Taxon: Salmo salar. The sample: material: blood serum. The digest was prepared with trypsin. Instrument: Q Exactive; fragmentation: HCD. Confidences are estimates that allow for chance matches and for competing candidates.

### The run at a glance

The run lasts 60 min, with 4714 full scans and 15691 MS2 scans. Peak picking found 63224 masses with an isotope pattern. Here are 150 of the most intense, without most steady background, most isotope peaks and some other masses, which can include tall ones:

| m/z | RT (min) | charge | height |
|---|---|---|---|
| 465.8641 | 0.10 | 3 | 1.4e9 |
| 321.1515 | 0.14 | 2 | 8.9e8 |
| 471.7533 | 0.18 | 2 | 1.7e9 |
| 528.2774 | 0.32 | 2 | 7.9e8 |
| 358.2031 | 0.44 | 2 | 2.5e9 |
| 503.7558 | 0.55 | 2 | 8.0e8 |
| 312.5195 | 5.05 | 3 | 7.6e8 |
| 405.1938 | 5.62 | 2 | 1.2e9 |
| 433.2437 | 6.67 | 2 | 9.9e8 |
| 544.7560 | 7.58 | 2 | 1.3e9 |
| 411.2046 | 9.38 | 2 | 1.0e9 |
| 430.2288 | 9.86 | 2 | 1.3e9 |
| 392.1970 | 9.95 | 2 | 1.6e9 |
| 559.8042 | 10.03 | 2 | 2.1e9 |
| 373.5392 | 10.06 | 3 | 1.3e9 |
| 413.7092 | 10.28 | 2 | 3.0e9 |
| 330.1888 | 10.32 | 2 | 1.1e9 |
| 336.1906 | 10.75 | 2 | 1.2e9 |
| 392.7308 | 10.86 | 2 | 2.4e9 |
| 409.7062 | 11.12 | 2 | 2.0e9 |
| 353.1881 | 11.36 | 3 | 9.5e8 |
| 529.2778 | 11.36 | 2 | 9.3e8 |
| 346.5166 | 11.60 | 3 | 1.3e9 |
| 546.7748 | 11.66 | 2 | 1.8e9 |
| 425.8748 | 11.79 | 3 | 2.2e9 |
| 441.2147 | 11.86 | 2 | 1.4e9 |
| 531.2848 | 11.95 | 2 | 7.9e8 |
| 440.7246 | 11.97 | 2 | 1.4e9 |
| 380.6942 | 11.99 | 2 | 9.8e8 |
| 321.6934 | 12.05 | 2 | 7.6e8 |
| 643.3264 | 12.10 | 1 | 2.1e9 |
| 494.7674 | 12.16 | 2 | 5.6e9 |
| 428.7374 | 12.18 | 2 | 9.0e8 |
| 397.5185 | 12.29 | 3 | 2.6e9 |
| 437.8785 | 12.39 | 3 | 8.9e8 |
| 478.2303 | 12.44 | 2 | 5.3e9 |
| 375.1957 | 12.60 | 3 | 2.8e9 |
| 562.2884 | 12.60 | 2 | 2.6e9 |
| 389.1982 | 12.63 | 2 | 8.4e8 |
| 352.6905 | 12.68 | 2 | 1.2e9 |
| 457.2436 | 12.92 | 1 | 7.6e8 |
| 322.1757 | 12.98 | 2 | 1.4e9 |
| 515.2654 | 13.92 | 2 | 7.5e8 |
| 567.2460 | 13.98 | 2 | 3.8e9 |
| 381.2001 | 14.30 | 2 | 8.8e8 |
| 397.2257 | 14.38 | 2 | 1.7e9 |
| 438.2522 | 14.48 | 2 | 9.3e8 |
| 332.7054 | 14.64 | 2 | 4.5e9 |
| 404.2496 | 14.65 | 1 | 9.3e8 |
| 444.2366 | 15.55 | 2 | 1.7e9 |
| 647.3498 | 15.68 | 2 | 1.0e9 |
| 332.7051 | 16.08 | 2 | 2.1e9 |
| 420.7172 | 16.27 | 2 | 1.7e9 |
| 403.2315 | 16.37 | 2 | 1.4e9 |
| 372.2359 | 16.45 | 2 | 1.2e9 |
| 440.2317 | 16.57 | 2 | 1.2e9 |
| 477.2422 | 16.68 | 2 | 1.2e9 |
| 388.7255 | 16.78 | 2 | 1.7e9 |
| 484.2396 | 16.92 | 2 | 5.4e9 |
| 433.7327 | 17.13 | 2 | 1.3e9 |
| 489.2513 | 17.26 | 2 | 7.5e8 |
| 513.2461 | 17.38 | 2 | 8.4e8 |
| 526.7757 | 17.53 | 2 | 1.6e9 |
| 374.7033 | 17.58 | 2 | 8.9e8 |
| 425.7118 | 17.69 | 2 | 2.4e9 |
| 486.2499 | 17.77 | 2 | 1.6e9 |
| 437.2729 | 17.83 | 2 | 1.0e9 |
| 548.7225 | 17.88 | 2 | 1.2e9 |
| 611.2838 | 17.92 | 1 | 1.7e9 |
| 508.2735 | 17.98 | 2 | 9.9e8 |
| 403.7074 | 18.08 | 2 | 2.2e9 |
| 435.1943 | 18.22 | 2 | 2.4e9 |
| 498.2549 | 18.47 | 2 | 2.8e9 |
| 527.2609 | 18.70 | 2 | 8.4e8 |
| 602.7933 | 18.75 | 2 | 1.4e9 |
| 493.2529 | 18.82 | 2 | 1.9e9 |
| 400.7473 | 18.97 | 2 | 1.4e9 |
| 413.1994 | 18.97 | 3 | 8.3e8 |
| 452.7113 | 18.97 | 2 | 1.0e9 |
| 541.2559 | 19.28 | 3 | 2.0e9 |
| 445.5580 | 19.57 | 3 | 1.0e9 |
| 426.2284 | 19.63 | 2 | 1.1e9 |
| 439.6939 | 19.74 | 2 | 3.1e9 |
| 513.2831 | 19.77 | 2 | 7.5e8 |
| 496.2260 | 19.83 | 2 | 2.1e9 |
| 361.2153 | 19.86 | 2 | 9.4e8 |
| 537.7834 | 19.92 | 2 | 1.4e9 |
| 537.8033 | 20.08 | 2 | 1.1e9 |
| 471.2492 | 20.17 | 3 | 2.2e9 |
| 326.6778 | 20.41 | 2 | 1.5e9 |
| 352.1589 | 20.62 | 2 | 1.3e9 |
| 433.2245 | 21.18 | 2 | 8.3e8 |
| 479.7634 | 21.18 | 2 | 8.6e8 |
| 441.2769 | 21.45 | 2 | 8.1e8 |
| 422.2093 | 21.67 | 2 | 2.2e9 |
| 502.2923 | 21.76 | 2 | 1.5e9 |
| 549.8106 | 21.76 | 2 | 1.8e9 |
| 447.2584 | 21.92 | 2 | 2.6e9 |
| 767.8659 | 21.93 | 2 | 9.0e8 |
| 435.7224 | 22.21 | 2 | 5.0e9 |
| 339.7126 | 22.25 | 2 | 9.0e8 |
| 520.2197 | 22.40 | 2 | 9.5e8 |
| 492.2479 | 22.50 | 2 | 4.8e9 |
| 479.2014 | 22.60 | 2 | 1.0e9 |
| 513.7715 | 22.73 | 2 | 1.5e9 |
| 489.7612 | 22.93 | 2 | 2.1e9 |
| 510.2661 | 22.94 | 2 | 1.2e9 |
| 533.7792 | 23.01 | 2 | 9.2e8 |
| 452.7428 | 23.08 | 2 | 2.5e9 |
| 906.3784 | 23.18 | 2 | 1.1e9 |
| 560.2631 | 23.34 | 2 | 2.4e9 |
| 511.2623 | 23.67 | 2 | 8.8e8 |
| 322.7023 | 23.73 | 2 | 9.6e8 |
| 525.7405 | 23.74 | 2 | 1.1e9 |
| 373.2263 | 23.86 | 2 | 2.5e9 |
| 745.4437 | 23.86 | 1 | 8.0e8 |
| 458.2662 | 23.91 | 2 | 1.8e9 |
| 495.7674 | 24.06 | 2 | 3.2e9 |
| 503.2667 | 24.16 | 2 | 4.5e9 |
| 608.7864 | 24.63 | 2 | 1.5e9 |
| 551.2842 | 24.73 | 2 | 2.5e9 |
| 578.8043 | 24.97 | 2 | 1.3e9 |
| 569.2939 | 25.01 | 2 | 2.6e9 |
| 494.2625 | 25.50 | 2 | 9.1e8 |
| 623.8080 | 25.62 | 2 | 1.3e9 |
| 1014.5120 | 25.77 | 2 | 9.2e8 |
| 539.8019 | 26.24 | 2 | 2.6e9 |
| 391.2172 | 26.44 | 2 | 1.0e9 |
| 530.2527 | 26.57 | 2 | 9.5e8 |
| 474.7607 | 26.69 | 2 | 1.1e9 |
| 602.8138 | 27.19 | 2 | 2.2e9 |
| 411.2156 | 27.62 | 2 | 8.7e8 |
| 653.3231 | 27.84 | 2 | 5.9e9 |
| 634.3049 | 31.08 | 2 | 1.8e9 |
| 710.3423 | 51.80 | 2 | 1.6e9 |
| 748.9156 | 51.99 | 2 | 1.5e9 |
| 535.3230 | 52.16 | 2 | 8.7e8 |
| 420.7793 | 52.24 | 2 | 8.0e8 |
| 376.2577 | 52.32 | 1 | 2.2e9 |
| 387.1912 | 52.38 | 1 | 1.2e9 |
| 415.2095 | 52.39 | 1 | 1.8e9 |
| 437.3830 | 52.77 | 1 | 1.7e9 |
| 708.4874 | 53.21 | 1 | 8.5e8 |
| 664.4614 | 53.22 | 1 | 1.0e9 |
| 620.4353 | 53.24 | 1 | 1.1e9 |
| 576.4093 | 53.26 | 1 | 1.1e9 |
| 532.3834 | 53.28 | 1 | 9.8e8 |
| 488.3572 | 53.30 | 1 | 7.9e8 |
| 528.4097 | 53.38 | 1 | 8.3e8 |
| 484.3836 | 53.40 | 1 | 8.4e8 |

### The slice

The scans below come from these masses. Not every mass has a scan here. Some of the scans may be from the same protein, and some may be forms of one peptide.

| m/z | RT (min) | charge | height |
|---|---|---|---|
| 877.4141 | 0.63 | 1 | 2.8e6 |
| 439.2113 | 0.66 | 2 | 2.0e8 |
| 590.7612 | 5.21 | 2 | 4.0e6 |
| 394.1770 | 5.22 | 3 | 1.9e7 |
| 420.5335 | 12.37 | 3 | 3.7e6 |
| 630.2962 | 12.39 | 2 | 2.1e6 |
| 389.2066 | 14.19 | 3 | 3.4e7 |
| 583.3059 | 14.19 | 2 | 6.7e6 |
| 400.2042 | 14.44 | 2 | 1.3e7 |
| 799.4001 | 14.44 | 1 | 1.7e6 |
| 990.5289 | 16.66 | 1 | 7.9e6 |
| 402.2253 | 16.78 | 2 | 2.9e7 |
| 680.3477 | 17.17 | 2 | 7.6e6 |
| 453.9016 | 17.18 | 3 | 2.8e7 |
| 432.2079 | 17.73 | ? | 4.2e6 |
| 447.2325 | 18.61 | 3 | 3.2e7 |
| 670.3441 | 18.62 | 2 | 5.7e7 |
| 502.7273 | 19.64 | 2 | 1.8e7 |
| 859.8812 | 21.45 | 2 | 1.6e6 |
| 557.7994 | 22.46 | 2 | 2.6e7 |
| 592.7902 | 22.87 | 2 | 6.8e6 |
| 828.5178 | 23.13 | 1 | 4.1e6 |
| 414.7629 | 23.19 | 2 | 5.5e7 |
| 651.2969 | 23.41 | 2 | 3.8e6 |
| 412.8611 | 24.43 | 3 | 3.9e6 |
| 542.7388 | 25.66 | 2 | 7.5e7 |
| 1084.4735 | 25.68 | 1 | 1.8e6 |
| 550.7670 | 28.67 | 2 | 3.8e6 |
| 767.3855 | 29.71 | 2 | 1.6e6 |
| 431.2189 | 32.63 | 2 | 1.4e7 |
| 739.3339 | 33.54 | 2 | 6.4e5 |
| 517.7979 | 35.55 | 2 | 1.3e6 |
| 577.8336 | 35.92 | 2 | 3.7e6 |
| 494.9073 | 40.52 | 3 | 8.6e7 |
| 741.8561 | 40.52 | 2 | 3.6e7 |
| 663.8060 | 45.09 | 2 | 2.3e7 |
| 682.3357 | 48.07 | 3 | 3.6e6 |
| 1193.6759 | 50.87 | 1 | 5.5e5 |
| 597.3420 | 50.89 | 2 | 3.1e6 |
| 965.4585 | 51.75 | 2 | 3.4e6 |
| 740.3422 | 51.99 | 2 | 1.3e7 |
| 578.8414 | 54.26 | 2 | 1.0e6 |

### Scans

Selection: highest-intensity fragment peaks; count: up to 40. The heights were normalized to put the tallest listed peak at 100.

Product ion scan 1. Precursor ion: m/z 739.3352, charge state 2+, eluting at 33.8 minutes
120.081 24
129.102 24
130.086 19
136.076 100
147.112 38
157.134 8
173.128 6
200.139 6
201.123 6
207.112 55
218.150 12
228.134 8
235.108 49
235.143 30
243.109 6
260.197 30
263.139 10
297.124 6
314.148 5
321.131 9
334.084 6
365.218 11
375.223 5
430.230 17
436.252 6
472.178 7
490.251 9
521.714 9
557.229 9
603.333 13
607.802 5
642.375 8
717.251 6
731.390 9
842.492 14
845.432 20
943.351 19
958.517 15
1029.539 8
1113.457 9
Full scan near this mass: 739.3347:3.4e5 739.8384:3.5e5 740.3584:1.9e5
Candidate sequences:
1. M(+15.99)SYYS(-18.01)SPEVAFAK (prob. 25%)
2. M(+15.99)SYYSS(-18.01)PEVAFAK (prob. 25%)
3. M(+15.99)S(-18.01)YYSSPEVAFAK (prob. 20%)
4. M(+15.99)SYYSSPE(-18.01)VAFAK (prob. 15%)
Same sequence; the site is what is uncertain.
Explained peaks for the first candidate: 120.081: Imm-F, 129.102: y1-H2O, 130.086: y1-NH3, 136.076: Imm-Y, 147.112: y1, 200.139: y2-H2O, 201.123: y2-NH3, 218.150: y2, 365.218: y3, 436.252: y4, 717.251: b6, 943.351: b8, 1113.457: b10

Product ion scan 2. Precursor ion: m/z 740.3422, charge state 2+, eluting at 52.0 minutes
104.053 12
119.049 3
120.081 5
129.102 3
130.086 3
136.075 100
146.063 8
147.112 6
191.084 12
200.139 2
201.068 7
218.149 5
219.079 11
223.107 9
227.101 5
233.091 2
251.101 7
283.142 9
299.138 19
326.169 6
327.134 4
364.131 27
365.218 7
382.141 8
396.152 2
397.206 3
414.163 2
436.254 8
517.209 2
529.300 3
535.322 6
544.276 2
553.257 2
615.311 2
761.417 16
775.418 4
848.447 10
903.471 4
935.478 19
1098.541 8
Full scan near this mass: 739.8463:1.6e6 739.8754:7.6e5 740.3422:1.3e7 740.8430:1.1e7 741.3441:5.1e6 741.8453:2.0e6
Candidate sequences:
1. MSYYSSPEVAFAK (prob. 99%)
Explained peaks: 104.053: Imm-M, 120.081: Imm-F, 129.102: y1-H2O, 130.086: y1-NH3, 136.075: Imm-Y, 147.112: y1, 191.084: a2, 200.139: y2-H2O, 201.068: b2-H2O, 218.149: y2, 219.079: b2, 223.107: internal-SY-CO, 227.101: internal-PE, 233.091: internal-SY-H2O, 251.101: internal-SY, 299.138: internal-YY-CO, 326.169: internal-PEV, 327.134: internal-YY, 364.131: b3-H2O, 365.218: y3, 382.141: b3, 396.152: internal-SYY-H2O, 397.206: internal-PEVA, 414.163: internal-SYY, 436.254: y4, 535.322: y5, 544.276: internal-PEVAF, 615.311: internal-PEVAFA, 761.417: y7, 848.447: y8, 935.478: y9, 1098.541: y10

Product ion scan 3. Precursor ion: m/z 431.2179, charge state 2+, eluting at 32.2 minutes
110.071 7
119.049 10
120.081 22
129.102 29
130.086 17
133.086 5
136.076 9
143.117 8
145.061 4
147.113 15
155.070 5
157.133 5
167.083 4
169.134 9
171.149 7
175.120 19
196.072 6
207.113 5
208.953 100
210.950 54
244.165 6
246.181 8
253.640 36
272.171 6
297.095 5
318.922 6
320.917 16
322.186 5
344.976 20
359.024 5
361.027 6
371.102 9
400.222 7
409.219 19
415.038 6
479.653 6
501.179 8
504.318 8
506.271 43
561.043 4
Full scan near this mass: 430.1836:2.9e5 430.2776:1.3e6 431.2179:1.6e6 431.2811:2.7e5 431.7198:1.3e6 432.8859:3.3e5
Candidate sequences: no peptide assigned

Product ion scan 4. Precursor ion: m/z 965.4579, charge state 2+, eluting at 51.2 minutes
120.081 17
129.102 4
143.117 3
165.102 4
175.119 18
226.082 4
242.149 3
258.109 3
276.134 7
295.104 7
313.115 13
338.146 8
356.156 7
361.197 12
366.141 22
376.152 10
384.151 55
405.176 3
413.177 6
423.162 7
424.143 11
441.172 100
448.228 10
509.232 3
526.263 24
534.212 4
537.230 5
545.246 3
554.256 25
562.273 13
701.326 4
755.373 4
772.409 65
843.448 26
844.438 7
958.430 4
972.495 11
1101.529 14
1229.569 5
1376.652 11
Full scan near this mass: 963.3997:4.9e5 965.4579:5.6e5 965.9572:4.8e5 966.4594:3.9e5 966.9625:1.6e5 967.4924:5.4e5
Candidate sequences:
1. (-17.03)-QNSAGIFQEEAPINSWR (prob. 99%)
Explained peaks: 120.081: Imm-F, 175.119: y1, 226.082: b2, 242.149: internal-AGI, 258.109: internal-QE, 276.134: internal-FQ, 295.104: b3-H2O, 313.115: b3, 356.156: a4, 361.197: y2, 366.141: b4-H2O, 384.151: b4, 405.176: internal-FQE, 413.177: a5, 423.162: b5-H2O, 424.143: b5-NH3, 441.172: b5, 448.228: y3, 526.263: a6, 537.230: b6-NH3, 545.246: y4-NH3, 554.256: b6, 562.273: y4, 701.326: b7, 772.409: y6, 843.448: y7, 958.430: b9, 972.495: y8, 1101.529: y9, 1376.652: y11

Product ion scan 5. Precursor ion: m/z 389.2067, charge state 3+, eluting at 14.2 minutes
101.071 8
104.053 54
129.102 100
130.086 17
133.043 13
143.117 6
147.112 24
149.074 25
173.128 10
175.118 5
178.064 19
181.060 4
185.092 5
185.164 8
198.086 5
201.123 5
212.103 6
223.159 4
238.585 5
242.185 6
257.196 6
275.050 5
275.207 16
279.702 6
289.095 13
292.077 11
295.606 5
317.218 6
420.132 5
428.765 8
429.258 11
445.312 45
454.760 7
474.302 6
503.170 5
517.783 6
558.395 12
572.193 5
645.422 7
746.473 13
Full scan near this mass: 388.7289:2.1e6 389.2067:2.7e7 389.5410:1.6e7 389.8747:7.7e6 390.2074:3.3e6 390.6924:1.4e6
Candidate sequences:
1. MC(+57.02)QTSLGLKK (prob. 99%)
Explained peaks: 101.071: Imm-Q, 104.053: Imm-M, 129.102: y1-H2O, 130.086: y1-NH3, 133.043: Imm-C(cam), 147.112: y1, 173.128: internal-SL-CO, 201.123: internal-SL, 223.159: y4++, 242.185: internal-LK, 257.196: y2-H2O, 275.207: y2, 279.702: y5++, 289.095: internal-C(+57.02)Q, 292.077: b2, 420.132: b3, 428.765: y8-H2O++, 429.258: y8-NH3++, 445.312: y4, 503.170: b4-H2O, 517.783: y9++, 558.395: y5, 645.422: y6, 746.473: y7

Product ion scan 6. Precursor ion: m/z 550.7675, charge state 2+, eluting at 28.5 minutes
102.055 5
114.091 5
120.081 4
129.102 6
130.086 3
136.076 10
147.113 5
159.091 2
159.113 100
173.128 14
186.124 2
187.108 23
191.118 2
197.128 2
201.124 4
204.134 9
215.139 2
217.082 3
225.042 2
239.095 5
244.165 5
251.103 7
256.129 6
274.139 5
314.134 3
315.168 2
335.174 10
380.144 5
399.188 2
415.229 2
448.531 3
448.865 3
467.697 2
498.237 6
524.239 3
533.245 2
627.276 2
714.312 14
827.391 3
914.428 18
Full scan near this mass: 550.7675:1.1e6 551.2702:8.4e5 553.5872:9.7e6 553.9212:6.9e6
Candidate sequences:
1. SVSLSEYMGK (prob. 99%)
Explained peaks: 102.055: Imm-E, 129.102: y1-H2O, 130.086: y1-NH3, 136.076: Imm-Y, 147.113: y1, 159.113: a2, 173.128: internal-SL-CO, 186.124: y2-H2O, 187.108: b2, 201.124: internal-SL, 204.134: y2, 217.082: internal-SE, 256.129: b3-H2O, 274.139: b3, 335.174: y3, 380.144: internal-SEY, 498.237: y4, 627.276: y5, 714.312: y6, 827.391: y7, 914.428: y8

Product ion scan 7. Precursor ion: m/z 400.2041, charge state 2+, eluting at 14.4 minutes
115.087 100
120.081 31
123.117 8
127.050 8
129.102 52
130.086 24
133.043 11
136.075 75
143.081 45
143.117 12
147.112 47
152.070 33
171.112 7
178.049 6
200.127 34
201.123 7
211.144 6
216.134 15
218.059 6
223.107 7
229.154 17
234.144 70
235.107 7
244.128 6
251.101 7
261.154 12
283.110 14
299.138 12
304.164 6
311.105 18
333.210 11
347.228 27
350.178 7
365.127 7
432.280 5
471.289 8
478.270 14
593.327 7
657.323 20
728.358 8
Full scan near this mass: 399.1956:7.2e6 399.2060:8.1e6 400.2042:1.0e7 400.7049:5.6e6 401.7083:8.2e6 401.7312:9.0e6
Candidate sequences:
1. AAYM(+15.99)LSK (prob. 99%)
Explained peaks: 115.087: a2, 129.102: y1-H2O, 130.086: y1-NH3, 136.075: Imm-Y, 143.081: b2, 147.112: y1, 201.123: internal-LS, 216.134: y2-H2O, 234.144: y2, 235.107: internal-AY, 283.110: internal-YM(+15.99)-CO, 311.105: internal-YM(+15.99), 347.228: y3, 593.327: y5-CH4SO, 657.323: y5, 728.358: y6

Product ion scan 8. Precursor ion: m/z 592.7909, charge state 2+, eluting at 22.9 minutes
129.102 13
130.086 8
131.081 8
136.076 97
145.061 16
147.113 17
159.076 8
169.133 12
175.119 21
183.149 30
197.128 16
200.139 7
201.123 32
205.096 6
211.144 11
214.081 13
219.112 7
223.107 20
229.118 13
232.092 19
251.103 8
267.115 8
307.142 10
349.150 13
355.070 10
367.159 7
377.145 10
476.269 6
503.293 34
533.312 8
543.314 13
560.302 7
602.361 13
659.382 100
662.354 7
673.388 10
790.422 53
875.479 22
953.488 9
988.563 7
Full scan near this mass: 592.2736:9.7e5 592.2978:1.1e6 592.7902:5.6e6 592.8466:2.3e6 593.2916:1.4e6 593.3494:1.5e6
Candidate sequences:
1. SGSYMGVSQLR (prob. 99%)
Explained peaks: 136.076: Imm-Y, 145.061: b2, 175.119: y1, 214.081: b3-H2O, 223.107: internal-SY-CO, 232.092: b3, 251.103: internal-SY, 377.145: b4-H2O, 503.293: y4, 602.361: y5, 659.382: y6, 790.422: y7, 953.488: y8

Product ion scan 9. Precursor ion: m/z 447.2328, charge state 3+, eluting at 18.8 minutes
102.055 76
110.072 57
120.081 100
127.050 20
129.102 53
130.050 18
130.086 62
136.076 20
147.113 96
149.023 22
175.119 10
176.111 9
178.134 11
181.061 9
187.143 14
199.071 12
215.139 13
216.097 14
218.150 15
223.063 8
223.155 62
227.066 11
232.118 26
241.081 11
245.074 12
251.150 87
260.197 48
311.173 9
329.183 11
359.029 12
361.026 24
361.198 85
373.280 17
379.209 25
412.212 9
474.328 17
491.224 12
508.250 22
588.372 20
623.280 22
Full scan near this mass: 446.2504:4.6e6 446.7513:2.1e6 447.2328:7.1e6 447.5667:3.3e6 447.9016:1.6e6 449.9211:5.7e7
Candidate sequences:
1. HIQEDENTLIK (prob. 99%)
Explained peaks: 102.055: Imm-E, 110.072: Imm-H, 129.102: y1-H2O, 130.086: y1-NH3, 147.113: y1, 187.143: y3++, 215.139: internal-TL, 216.097: internal-NT, 223.155: a2, 251.150: b2, 260.197: y2, 311.173: internal-NTL-H2O, 329.183: internal-NTL, 361.198: b3-H2O, 373.280: y3, 379.209: b3, 474.328: y4, 491.224: b4-NH3, 508.250: b4, 588.372: y5, 623.280: b5

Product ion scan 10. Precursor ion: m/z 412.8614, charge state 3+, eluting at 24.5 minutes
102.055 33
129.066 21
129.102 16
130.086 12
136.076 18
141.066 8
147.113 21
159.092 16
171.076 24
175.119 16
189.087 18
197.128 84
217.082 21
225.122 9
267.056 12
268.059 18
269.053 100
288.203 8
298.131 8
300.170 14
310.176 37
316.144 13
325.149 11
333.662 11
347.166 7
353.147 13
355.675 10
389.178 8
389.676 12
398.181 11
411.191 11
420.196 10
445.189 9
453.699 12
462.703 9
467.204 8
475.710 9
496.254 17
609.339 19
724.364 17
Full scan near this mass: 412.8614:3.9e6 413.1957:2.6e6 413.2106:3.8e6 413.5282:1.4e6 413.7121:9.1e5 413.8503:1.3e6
Candidate sequences: unidentified

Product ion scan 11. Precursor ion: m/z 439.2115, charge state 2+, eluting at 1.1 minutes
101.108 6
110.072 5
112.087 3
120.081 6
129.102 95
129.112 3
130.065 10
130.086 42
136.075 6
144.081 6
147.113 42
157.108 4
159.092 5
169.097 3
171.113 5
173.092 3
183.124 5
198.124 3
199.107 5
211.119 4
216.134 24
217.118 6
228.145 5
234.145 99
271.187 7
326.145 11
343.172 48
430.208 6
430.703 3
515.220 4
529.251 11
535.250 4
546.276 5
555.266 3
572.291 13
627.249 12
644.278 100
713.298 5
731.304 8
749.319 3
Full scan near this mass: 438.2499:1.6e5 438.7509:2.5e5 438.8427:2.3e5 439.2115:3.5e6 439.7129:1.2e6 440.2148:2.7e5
Candidate sequences:
1. RADWDSK (prob. 99%)
Explained peaks: 101.108: Imm-K, 112.087: Imm-R-NH3, 129.102: y1-H2O, 129.112: a1, 130.086: y1-NH3, 147.113: y1, 159.092: Imm-W, 211.119: b2-NH3, 216.134: y2-H2O, 217.118: y2-NH3, 228.145: b2, 234.145: y2, 326.145: b3-NH3, 343.172: b3, 430.208: precursor-H2O++, 529.251: b4, 535.250: y4, 627.249: b5-NH3, 644.278: b5, 713.298: b6-H2O, 731.304: b6

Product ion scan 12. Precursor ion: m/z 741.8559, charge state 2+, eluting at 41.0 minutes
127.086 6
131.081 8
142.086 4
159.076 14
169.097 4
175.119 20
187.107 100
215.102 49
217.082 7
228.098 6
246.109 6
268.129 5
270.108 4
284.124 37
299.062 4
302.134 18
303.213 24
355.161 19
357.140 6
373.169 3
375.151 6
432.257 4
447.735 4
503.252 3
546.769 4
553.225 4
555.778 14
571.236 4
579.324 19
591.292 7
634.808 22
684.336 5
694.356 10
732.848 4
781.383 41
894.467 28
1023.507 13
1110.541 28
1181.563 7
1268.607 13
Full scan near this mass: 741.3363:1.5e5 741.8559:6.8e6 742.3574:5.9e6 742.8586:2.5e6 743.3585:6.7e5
Candidate sequences:
1. DVSASEISDFEKR (prob. 99%)
Explained peaks: 131.081: internal-SA-CO, 159.076: internal-SA, 175.119: y1, 187.107: a2, 215.102: b2, 217.082: internal-SE, 228.098: internal-SAS-H2O, 246.109: internal-SAS, 284.124: b3-H2O, 302.134: b3, 303.213: y2, 355.161: b4-H2O, 373.169: b4, 375.151: internal-SASE, 432.257: y3, 447.735: y7++, 503.252: y8-H2O++, 546.769: y9-H2O++, 555.778: y9++, 571.236: b6-H2O, 579.324: y4, 591.292: y10++, 634.808: y11++, 684.336: y12++, 694.356: y5, 732.848: precursor-H2O++, 781.383: y6, 894.467: y7, 1023.507: y8, 1110.541: y9, 1268.607: y11

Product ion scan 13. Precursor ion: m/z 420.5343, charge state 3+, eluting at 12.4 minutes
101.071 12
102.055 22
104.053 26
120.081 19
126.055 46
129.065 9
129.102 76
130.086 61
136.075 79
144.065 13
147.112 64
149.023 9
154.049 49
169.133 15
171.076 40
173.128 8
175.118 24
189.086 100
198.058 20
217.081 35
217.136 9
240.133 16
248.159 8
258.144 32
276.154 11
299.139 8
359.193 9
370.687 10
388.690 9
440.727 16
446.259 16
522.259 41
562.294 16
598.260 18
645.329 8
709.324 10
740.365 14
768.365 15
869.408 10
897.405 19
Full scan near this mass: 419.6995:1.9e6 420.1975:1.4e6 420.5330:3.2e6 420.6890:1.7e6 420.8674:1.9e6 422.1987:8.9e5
Candidate sequences:
1. SEYYRDGIEK (prob. 99%)
Explained peaks: 102.055: Imm-E, 129.102: y1-H2O, 130.086: y1-NH3, 136.075: Imm-Y, 147.112: y1, 189.086: a2, 217.081: b2, 258.144: y2-H2O, 276.154: y2, 359.193: y6++, 440.727: y7++, 446.259: y4, 522.259: y8++, 598.260: internal-YYRD

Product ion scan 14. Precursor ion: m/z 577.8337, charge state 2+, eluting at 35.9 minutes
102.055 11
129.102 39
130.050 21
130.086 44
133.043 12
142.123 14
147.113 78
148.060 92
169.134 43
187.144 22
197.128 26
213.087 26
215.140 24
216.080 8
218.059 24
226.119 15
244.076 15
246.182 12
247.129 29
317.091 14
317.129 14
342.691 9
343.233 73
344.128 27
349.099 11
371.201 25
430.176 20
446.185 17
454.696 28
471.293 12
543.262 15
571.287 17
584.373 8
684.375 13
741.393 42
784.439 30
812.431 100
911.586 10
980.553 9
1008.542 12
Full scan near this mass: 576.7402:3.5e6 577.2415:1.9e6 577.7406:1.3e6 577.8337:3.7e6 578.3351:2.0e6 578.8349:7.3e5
Candidate sequences: not identified

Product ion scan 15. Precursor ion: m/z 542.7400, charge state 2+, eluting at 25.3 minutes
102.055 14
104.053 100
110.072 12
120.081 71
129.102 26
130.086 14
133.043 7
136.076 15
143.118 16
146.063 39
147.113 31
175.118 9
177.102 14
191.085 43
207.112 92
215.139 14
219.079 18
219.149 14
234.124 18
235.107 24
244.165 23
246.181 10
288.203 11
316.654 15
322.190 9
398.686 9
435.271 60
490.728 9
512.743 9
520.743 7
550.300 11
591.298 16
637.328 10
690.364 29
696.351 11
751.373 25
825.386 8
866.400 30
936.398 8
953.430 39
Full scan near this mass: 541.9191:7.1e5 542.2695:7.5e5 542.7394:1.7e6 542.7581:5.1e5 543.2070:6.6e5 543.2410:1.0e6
Candidate sequences:
1. M(+15.99)ANDSDFLR (prob. 98%)
Explained peaks: 104.053: Imm-M, 120.081: Imm-F, 175.118: y1, 191.085: a2, 219.079: b2, 288.203: y2, 435.271: y3, 550.300: y4, 637.328: y5, 866.400: y7

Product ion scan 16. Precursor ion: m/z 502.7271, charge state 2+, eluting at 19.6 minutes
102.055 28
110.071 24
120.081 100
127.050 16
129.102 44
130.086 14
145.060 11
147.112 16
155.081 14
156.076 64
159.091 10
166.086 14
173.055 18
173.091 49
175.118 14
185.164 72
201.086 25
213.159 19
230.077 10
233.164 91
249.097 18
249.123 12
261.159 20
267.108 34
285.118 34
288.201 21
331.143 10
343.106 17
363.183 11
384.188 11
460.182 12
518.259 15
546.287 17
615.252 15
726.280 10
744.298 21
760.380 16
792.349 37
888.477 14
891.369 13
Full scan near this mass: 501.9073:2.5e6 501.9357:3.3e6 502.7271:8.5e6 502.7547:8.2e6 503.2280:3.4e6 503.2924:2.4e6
Candidate sequences:
1. IFEC(+57.02)AVEH (prob. 99%)
Explained peaks: 102.055: Imm-E, 110.071: Imm-H, 120.081: Imm-F, 156.076: y1, 233.164: a2, 261.159: b2, 267.108: y2-H2O, 285.118: y2, 331.143: internal-C(+57.02)AV, 384.188: y3, 460.182: internal-EC(+57.02)AV, 615.252: y5, 726.280: y6-H2O, 744.298: y6, 891.369: y7

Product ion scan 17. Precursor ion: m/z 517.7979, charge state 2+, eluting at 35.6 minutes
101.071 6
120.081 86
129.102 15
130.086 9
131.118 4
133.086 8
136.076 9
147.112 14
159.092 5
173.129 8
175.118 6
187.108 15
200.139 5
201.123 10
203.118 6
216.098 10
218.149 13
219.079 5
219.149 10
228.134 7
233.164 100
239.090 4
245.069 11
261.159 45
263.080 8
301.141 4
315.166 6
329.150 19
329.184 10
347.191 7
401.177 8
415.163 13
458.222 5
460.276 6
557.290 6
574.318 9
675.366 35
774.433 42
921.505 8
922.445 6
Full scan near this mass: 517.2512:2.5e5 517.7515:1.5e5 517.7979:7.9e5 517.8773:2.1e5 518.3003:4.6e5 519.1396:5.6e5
Candidate sequences:
1. LFVTNLEAK (prob. 99%)
Explained peaks: 120.081: Imm-F, 129.102: y1-H2O, 130.086: y1-NH3, 147.112: y1, 200.139: y2-H2O, 201.123: y2-NH3, 216.098: internal-TN, 218.149: y2, 228.134: internal-NL, 233.164: a2, 261.159: b2, 315.166: internal-VTN, 329.184: y3-H2O, 347.191: y3, 458.222: internal-TNLE, 460.276: y4, 557.290: y5-NH3, 574.318: y5, 675.366: y6, 774.433: y7, 921.505: y8

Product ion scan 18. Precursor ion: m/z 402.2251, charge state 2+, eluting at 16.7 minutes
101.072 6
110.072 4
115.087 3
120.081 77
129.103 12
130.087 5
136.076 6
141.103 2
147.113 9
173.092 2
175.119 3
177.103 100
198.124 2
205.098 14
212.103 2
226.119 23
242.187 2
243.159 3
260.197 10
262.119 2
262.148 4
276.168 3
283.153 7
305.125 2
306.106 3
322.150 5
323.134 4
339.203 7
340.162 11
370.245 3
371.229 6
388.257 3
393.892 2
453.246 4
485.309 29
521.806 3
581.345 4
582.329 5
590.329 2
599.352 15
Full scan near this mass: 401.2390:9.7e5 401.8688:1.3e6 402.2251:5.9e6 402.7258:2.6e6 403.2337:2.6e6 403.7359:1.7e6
Candidate sequences:
1. GFNPQIK (prob. 99%)
Explained peaks: 101.072: Imm-Q, 120.081: Imm-F, 129.103: y1-H2O, 130.087: y1-NH3, 147.113: y1, 177.103: a2, 198.124: internal-PQ-CO, 205.098: b2, 212.103: internal-NP, 226.119: internal-PQ, 242.187: y2-H2O, 243.159: y4++, 260.197: y2, 262.119: internal-FN, 339.203: internal-PQI, 340.162: internal-NPQ, 370.245: y3-H2O, 371.229: y3-NH3, 388.257: y3, 453.246: internal-NPQI, 485.309: y4, 582.329: y5-NH3, 599.352: y5

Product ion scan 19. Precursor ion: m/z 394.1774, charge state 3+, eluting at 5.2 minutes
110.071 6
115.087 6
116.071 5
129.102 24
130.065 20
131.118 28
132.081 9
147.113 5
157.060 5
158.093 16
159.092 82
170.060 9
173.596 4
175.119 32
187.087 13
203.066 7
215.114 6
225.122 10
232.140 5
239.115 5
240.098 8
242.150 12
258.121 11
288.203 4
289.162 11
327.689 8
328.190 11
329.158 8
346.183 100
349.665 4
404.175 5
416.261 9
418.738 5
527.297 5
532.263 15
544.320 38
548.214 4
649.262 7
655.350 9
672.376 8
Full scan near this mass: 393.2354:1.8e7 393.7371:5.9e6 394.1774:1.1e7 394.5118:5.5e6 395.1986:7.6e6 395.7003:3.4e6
Candidate sequences:
1. SDKGC(+57.02)TWGGGR (prob. 99%)
Explained peaks: 158.093: y1-NH3, 159.092: Imm-W, 173.596: y4++, 175.119: y1, 203.066: b2, 215.114: y2-NH3, 232.140: y2, 258.121: y5-NH3++, 289.162: y3, 329.158: y4-NH3, 346.183: y4, 532.263: y5, 548.214: b5, 649.262: b6

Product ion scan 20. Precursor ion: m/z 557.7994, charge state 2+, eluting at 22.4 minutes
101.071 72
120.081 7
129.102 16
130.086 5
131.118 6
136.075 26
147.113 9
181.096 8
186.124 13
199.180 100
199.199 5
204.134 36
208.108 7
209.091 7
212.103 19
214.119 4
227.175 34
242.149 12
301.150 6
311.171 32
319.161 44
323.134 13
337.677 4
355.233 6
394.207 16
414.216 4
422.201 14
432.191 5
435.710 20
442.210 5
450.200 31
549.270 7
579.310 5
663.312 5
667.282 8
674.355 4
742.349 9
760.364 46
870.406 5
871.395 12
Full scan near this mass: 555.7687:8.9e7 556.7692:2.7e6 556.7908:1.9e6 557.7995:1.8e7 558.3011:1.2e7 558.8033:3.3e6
Candidate sequences:
1. LLQPNVMN(+0.98)GK (prob. 99%)
Explained peaks: 101.071: Imm-Q, 129.102: y1-H2O, 130.086: y1-NH3, 147.113: y1, 186.124: y2-H2O, 199.180: a2, 204.134: y2, 212.103: internal-PN, 214.119: internal-NV, 227.175: b2, 242.149: internal-LQ, 301.150: y3-H2O, 311.171: internal-PNV, 319.161: y3, 355.233: b3, 432.191: y4-H2O, 442.210: internal-PNVM, 450.200: y4, 549.270: y5, 663.312: y6, 760.364: y7, 871.395: y8-NH3

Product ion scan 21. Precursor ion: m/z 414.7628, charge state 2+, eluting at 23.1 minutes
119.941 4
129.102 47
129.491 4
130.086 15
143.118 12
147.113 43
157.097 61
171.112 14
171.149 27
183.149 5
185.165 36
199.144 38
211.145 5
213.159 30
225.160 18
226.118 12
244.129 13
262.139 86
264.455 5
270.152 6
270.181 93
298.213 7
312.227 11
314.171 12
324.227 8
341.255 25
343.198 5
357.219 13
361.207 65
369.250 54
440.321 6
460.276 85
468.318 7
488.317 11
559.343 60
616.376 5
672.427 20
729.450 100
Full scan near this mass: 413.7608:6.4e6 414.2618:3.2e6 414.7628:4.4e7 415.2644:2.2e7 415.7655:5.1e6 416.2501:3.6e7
Candidate sequences:
1. VGLVVVDK (prob. 99%)
Explained peaks: 129.102: a2, 130.086: y1-NH3, 143.118: internal-GL-CO, 147.113: y1, 157.097: b2, 171.112: internal-GL, 171.149: internal-VV-CO, 185.165: internal-LV-CO, 199.144: internal-VV, 213.159: internal-LV, 244.129: y2-H2O, 262.139: y2, 270.181: b3, 298.213: internal-VVV, 312.227: internal-LVV, 314.171: internal-VVD, 341.255: a4, 343.198: y3-H2O, 361.207: y3, 369.250: b4, 440.321: a5, 460.276: y4, 468.318: b5, 559.343: y5, 672.427: y6, 729.450: y7

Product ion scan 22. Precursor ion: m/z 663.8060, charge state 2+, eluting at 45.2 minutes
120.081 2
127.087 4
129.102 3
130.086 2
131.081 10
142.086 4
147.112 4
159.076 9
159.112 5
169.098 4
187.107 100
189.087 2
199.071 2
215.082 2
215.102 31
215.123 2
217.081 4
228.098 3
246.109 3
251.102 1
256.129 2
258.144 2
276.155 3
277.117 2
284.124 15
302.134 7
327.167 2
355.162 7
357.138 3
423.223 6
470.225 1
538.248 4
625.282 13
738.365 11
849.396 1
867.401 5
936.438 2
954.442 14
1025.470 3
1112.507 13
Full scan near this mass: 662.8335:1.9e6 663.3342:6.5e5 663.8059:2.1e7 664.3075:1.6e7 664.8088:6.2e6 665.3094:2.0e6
Compared with scan 12, this peptide measures about 156.10 Da lighter. Shared peaks include that scan's b2 and b3. Moved by the same mass: that scan's y2 to 147.112 (y1 here), y3 to 276.155 (y2 here), y4 to 423.223 (y3 here), y5 to 538.248 (y4 here), y6 to 625.282 (y5 here).
Candidate sequences:
1. DVSASEISDFEK (prob. 99%)
Explained peaks: 120.081: Imm-F, 129.102: y1-H2O, 130.086: y1-NH3, 131.081: internal-SA-CO, 147.112: y1, 159.076: internal-SA, 187.107: a2, 189.087: internal-SE-CO, 199.071: internal-SE-H2O, 215.102: b2, 217.081: internal-SE, 228.098: internal-SAS-H2O, 246.109: internal-SAS, 258.144: y2-H2O, 276.155: y2, 277.117: internal-FE, 284.124: b3-H2O, 302.134: b3, 355.162: b4-H2O, 423.223: y3, 538.248: y4, 625.282: y5, 738.365: y6, 849.396: y7-H2O, 867.401: y7, 936.438: y8-H2O, 954.442: y8, 1025.470: y9, 1112.507: y10

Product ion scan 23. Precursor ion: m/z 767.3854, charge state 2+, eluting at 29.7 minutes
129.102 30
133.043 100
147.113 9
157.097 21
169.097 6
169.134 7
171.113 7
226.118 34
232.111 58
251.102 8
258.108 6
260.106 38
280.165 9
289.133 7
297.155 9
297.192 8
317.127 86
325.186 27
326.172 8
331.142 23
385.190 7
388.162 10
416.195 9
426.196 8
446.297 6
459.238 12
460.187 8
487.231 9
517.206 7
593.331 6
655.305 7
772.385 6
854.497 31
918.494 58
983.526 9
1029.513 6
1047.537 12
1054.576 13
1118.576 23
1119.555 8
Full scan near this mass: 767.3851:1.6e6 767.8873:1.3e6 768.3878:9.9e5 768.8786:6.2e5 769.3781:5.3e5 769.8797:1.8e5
Candidate sequences:
1. GVC(+57.02)VAEPVEM(+15.99)TVVK (prob. 99%)
Explained peaks: 129.102: a2, 133.043: Imm-C(cam), 147.113: y1, 157.097: b2, 289.133: a3, 317.127: b3, 326.172: internal-EPV, 331.142: internal-C(+57.02)VA, 416.195: b4, 446.297: y4, 459.238: a5, 460.187: internal-C(+57.02)VAE, 487.231: b5, 593.331: y5, 854.497: y8-CH4SO, 918.494: y8, 1047.537: y9, 1054.576: y10-CH4SO, 1118.576: y10

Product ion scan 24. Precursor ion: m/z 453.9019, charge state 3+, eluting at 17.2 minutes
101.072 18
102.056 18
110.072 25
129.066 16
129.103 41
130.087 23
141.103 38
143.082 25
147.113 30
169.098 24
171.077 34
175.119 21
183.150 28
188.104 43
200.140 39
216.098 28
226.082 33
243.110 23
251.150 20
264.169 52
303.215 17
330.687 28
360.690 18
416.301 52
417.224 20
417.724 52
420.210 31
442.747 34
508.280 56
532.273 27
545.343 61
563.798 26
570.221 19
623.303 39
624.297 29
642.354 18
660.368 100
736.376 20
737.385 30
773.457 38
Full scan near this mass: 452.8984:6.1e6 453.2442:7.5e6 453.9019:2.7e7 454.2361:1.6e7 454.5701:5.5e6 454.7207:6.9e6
Candidate sequences:
1. NTENQLDELRK (prob. 99%)
Explained peaks: 101.072: Imm-Q, 102.056: Imm-E, 129.103: y1-H2O, 130.087: y1-NH3, 147.113: y1, 188.104: a2, 200.140: y3-NH3++, 216.098: b2, 243.110: internal-NQ, 264.169: y4-H2O++, 303.215: y2, 330.687: y5++, 416.301: y3, 442.747: y7-NH3++, 508.280: y8++, 545.343: y4, 563.798: y9-H2O++, 570.221: b5-NH3, 642.354: y5-H2O, 660.368: y5, 773.457: y6

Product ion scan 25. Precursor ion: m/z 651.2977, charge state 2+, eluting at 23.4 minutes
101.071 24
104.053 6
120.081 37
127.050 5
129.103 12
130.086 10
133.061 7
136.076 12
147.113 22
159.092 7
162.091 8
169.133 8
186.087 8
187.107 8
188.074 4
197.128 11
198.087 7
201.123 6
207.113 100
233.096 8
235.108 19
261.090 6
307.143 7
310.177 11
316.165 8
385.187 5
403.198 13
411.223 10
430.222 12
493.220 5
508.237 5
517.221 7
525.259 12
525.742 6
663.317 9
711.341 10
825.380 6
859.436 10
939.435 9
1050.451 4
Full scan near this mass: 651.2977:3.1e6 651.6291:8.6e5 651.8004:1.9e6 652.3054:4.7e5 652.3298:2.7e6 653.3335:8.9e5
Candidate sequences:
1. SFQNNWNTYK (prob. 99%)
Explained peaks: 101.071: Imm-Q, 120.081: Imm-F, 129.103: y1-H2O, 130.086: y1-NH3, 136.076: Imm-Y, 147.113: y1, 159.092: Imm-W, 207.113: a2, 235.108: b2, 310.177: y2, 411.223: y3, 508.237: y4-NH3, 525.259: y4, 525.742: y8-NH3++, 711.341: y5, 825.380: y6, 939.435: y7, 1050.451: y8-NH3

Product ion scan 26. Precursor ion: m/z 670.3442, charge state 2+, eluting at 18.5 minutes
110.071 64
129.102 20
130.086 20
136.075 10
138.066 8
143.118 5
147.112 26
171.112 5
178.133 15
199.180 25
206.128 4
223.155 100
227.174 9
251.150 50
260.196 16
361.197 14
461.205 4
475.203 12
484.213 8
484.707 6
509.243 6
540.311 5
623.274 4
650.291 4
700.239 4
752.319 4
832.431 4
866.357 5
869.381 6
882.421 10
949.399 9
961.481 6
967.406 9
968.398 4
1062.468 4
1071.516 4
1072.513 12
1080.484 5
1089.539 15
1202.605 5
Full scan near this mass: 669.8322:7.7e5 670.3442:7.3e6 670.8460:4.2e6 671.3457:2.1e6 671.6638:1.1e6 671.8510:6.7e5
The same neutral mass as scan 9, in a different charge state and at about the same time. The peaks in common include scan 9's b2, b5, y1 and y2.
Candidate sequences:
1. HIQEDENTLIK (prob. 99%)
Explained peaks: 110.071: Imm-H, 129.102: y1-H2O, 130.086: y1-NH3, 147.112: y1, 199.180: internal-LI-CO, 223.155: a2, 227.174: internal-LI, 251.150: b2, 260.196: y2, 361.197: b3-H2O, 475.203: b8-H2O++, 484.213: b8++, 623.274: b5, 752.319: b6, 832.431: y7, 866.357: b7, 949.399: b8-H2O, 961.481: y8, 967.406: b8, 1062.468: b9-H2O, 1071.516: y9-H2O, 1072.513: y9-NH3, 1080.484: b9, 1089.539: y9, 1202.605: y10

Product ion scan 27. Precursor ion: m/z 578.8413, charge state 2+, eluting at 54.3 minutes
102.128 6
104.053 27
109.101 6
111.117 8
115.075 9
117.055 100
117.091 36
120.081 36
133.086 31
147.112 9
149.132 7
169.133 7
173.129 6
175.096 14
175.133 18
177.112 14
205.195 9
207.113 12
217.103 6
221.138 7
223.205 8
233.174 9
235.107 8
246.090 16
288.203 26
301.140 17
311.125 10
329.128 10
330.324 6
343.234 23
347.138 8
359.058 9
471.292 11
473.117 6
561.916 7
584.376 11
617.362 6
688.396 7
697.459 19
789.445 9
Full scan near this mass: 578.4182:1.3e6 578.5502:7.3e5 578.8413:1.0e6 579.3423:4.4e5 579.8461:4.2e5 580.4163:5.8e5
Candidate sequences:
1. MNTILLGAPVK (prob. 99%)
Explained peaks: 104.053: Imm-M, 147.112: y1, 246.090: b2, 329.128: b3-H2O, 343.234: y3, 347.138: b3, 471.292: y5, 584.376: y6, 697.459: y7

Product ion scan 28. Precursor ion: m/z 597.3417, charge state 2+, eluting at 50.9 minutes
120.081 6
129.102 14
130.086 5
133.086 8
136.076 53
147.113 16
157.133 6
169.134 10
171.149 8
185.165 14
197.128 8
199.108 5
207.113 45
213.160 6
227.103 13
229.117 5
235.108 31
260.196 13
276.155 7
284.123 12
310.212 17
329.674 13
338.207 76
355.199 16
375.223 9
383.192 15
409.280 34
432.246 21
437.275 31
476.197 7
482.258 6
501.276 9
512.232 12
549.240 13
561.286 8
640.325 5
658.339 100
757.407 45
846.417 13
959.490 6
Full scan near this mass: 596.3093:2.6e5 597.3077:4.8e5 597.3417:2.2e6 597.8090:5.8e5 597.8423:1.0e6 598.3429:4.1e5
Candidate sequences:
1. (-17.03)-QLLVVPEGVEK (prob. 99%)
Explained peaks: 129.102: y1-H2O, 130.086: y1-NH3, 147.113: y1, 185.165: internal-LV-CO, 197.128: a2, 199.108: internal-PE-CO, 207.113: b2-H2O, 213.160: internal-LV, 227.103: internal-PE, 229.117: internal-VE, 276.155: y2, 284.123: internal-PEG, 310.212: a3, 329.674: y6++, 338.207: b3, 375.223: y3, 383.192: internal-VPEG, 409.280: a4, 432.246: y4, 437.275: b4, 512.232: internal-PEGVE, 561.286: y5, 640.325: y6-H2O, 658.339: y6, 757.407: y7

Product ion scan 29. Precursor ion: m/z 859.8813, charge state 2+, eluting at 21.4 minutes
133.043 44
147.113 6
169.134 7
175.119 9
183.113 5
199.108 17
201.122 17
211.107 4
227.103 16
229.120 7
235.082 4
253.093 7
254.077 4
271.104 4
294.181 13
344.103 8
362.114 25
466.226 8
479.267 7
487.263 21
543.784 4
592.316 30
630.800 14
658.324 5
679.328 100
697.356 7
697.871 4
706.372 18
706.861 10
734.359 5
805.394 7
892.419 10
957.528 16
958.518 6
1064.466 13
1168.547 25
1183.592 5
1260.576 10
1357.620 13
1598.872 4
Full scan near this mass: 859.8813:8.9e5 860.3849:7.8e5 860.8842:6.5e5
Candidate sequences:
1. NSC(+57.02)PPVGDSFGNPTNR (prob. 99%)
Explained peaks: 133.043: Imm-C(cam), 175.119: y1, 199.108: internal-PT, 294.181: internal-PPV, 344.103: b3-H2O, 362.114: b3, 466.226: internal-PPVGD, 487.263: y4, 630.800: y12++, 658.324: y6, 679.328: y13++, 805.394: y7, 892.419: y8, 1064.466: y10, 1260.576: y12

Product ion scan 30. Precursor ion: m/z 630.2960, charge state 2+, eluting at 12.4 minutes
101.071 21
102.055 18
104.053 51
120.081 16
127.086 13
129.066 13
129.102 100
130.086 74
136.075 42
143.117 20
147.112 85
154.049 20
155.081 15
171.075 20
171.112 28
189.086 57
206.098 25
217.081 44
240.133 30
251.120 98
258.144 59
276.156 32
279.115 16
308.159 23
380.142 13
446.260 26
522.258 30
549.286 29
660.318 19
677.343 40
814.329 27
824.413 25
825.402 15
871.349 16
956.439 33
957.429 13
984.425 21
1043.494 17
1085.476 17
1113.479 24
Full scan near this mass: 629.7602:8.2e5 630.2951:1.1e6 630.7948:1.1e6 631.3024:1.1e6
Same neutral mass as scan 13, at another charge and at about the same time. Recurring here: that scan's b2, y1, y2, y4 and y8++.
Candidate sequences:
1. SEYYRDGIEK (prob. 99%)
Explained peaks: 102.055: Imm-E, 129.102: y1-H2O, 130.086: y1-NH3, 136.075: Imm-Y, 143.117: internal-GI-CO, 147.112: y1, 171.112: internal-GI, 189.086: a2, 217.081: b2, 258.144: y2-H2O, 276.156: y2, 380.142: b3, 446.260: y4, 522.258: y8++, 814.329: b6, 871.349: b7, 956.439: a8, 984.425: b8, 1043.494: y8, 1113.479: b9

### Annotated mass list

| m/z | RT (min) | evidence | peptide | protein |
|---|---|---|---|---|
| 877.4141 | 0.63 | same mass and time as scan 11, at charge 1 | RADWDSK | LOW QUALITY PROTEIN: uncharacterized protein (A0ABM3EK03) |
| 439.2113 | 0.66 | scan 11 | RADWDSK | LOW QUALITY PROTEIN: uncharacterized protein (A0ABM3EK03) |
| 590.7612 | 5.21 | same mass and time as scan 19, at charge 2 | SDKGC(+57.02)TWGGGR | Complement C3 (A0A1S3LZ12) |
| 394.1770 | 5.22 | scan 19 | SDKGC(+57.02)TWGGGR | Complement C3 (A0A1S3LZ12) |
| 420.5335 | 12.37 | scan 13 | SEYYRDGIEK | Complement C3 (A0A1S3LZ12) |
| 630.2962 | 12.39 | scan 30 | SEYYRDGIEK | Complement C3 (A0A1S3LZ12) |
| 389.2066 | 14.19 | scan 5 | MC(+57.02)QTSLGLKK | Complement C3 (A0A1S3LZ12) |
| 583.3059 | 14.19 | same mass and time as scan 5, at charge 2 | MC(+57.02)QTSLGLKK | Complement C3 (A0A1S3LZ12) |
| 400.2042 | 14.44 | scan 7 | AAYM(+15.99)LSK | Complement C3 (A0A1S3LZ12) |
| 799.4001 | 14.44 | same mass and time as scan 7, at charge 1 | AAYM(+15.99)LSK | Complement C3 (A0A1S3LZ12) |
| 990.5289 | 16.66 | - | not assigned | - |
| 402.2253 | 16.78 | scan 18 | GFNPQIK | LOW QUALITY PROTEIN: uncharacterized protein (A0ABM3EK03) |
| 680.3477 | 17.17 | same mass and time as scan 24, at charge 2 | NTENQLDELRK | Complement C1q-like protein 2 (A0A1S3PIR5) |
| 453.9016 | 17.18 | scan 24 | NTENQLDELRK | Complement C1q-like protein 2 (A0A1S3PIR5) |
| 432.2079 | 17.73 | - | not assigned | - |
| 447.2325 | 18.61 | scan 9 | HIQEDENTLIK | Complement C3 (A0A1S3LZ12) |
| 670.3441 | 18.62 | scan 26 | HIQEDENTLIK | Complement C3 (A0A1S3LZ12) |
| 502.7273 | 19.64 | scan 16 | IFEC(+57.02)AVEH | LOW QUALITY PROTEIN: uncharacterized protein (A0ABM3EK03) |
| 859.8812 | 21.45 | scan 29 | NSC(+57.02)PPVGDSFGNPTNR | gpx3 |
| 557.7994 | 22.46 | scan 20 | LLQPNVMN(+0.98)GK | Complement C3 (A0A1S3LZ12) |
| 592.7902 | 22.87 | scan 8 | SGSYMGVSQLR | LOW QUALITY PROTEIN: uncharacterized protein (A0ABM3EK03) |
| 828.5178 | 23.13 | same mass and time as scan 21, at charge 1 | VGLVVVDK | Complement C3 (A0A1S3LZ12) |
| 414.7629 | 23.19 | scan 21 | VGLVVVDK | Complement C3 (A0A1S3LZ12) |
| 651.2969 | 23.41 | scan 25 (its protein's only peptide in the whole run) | SFQNNWNTYK | pfkmb (rests on one peptide) |
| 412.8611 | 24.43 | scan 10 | not assigned | - |
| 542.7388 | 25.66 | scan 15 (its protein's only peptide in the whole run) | M(+15.99)ANDSDFLR | Leukotriene B4 receptor 1 isoform X1 (A0A1S3R5Z0) (rests on one peptide) |
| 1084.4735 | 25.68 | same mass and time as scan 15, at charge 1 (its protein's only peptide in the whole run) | M(+15.99)ANDSDFLR | Leukotriene B4 receptor 1 isoform X1 (A0A1S3R5Z0) (rests on one peptide) |
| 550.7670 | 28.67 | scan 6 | SVSLSEYMGK | gpx3 |
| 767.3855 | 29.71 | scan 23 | GVC(+57.02)VAEPVEM(+15.99)TVVK | Complement C3 (A0A1S3LZ12) |
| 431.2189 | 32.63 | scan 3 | not assigned | - |
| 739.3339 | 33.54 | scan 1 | M(+15.99)SYYS(-18.01)SPEVAFAK (site uncertain) | Protein LEG1 homolog (A0A1S3S853) |
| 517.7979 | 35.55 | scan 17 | LFVTNLEAK | Complement C3 (A0A1S3LZ12) |
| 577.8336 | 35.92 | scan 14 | not assigned | - |
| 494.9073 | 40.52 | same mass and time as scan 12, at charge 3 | DVSASEISDFEKR | Protein LEG1 homolog (A0A1S3S853) |
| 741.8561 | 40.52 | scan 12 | DVSASEISDFEKR | Protein LEG1 homolog (A0A1S3S853) |
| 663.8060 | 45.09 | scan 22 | DVSASEISDFEK | Protein LEG1 homolog (A0A1S3S853) |
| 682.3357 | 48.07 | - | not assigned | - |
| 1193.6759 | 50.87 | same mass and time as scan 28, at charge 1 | (-17.03)-QLLVVPEGVEK | Complement C3 (A0A1S3LZ12) |
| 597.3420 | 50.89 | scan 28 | (-17.03)-QLLVVPEGVEK | Complement C3 (A0A1S3LZ12) |
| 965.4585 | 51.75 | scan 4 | (-17.03)-QNSAGIFQEEAPINSWR | Complement C3 (A0A1S3LZ12) |
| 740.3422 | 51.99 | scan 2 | MSYYSSPEVAFAK | Protein LEG1 homolog (A0A1S3S853) |
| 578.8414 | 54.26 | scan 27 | MNTILLGAPVK | Protein LEG1 homolog (A0A1S3S853) |

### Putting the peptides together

- Scans 1, 2, 12, 22 and 27: 4 peptides of Protein LEG1 homolog (LOC106607754, A0A1S3S853). These scans cover residues 192-204, 230-242 and 304-314 of its 363 residues.
- Scans 4, 5, 7, 9, 13, 17, 19, 20, 21, 23, 26, 28 and 30: 11 peptides of Complement C3 (LOC106569365, A0A1S3LZ12). These scans cover residues 142-150, 583-597, 613-623, 805-818, 906-926, 933-942, 1096-1112, 1539-1549 and 1579-1588 of its 1642 residues.
- Scans 6 and 29: 2 peptides of Glutathione peroxidase (gpx3, A0A1S3SWV1). These scans cover residues 53-62 and 154-169 of its 229 residues.
- Scans 8, 11, 16 and 18: 4 peptides of LOW QUALITY PROTEIN: uncharacterized protein (LOC106601675, A0ABM3EK03). These scans cover residues 194-204, 207-221 and 580-586 of its 2529 residues.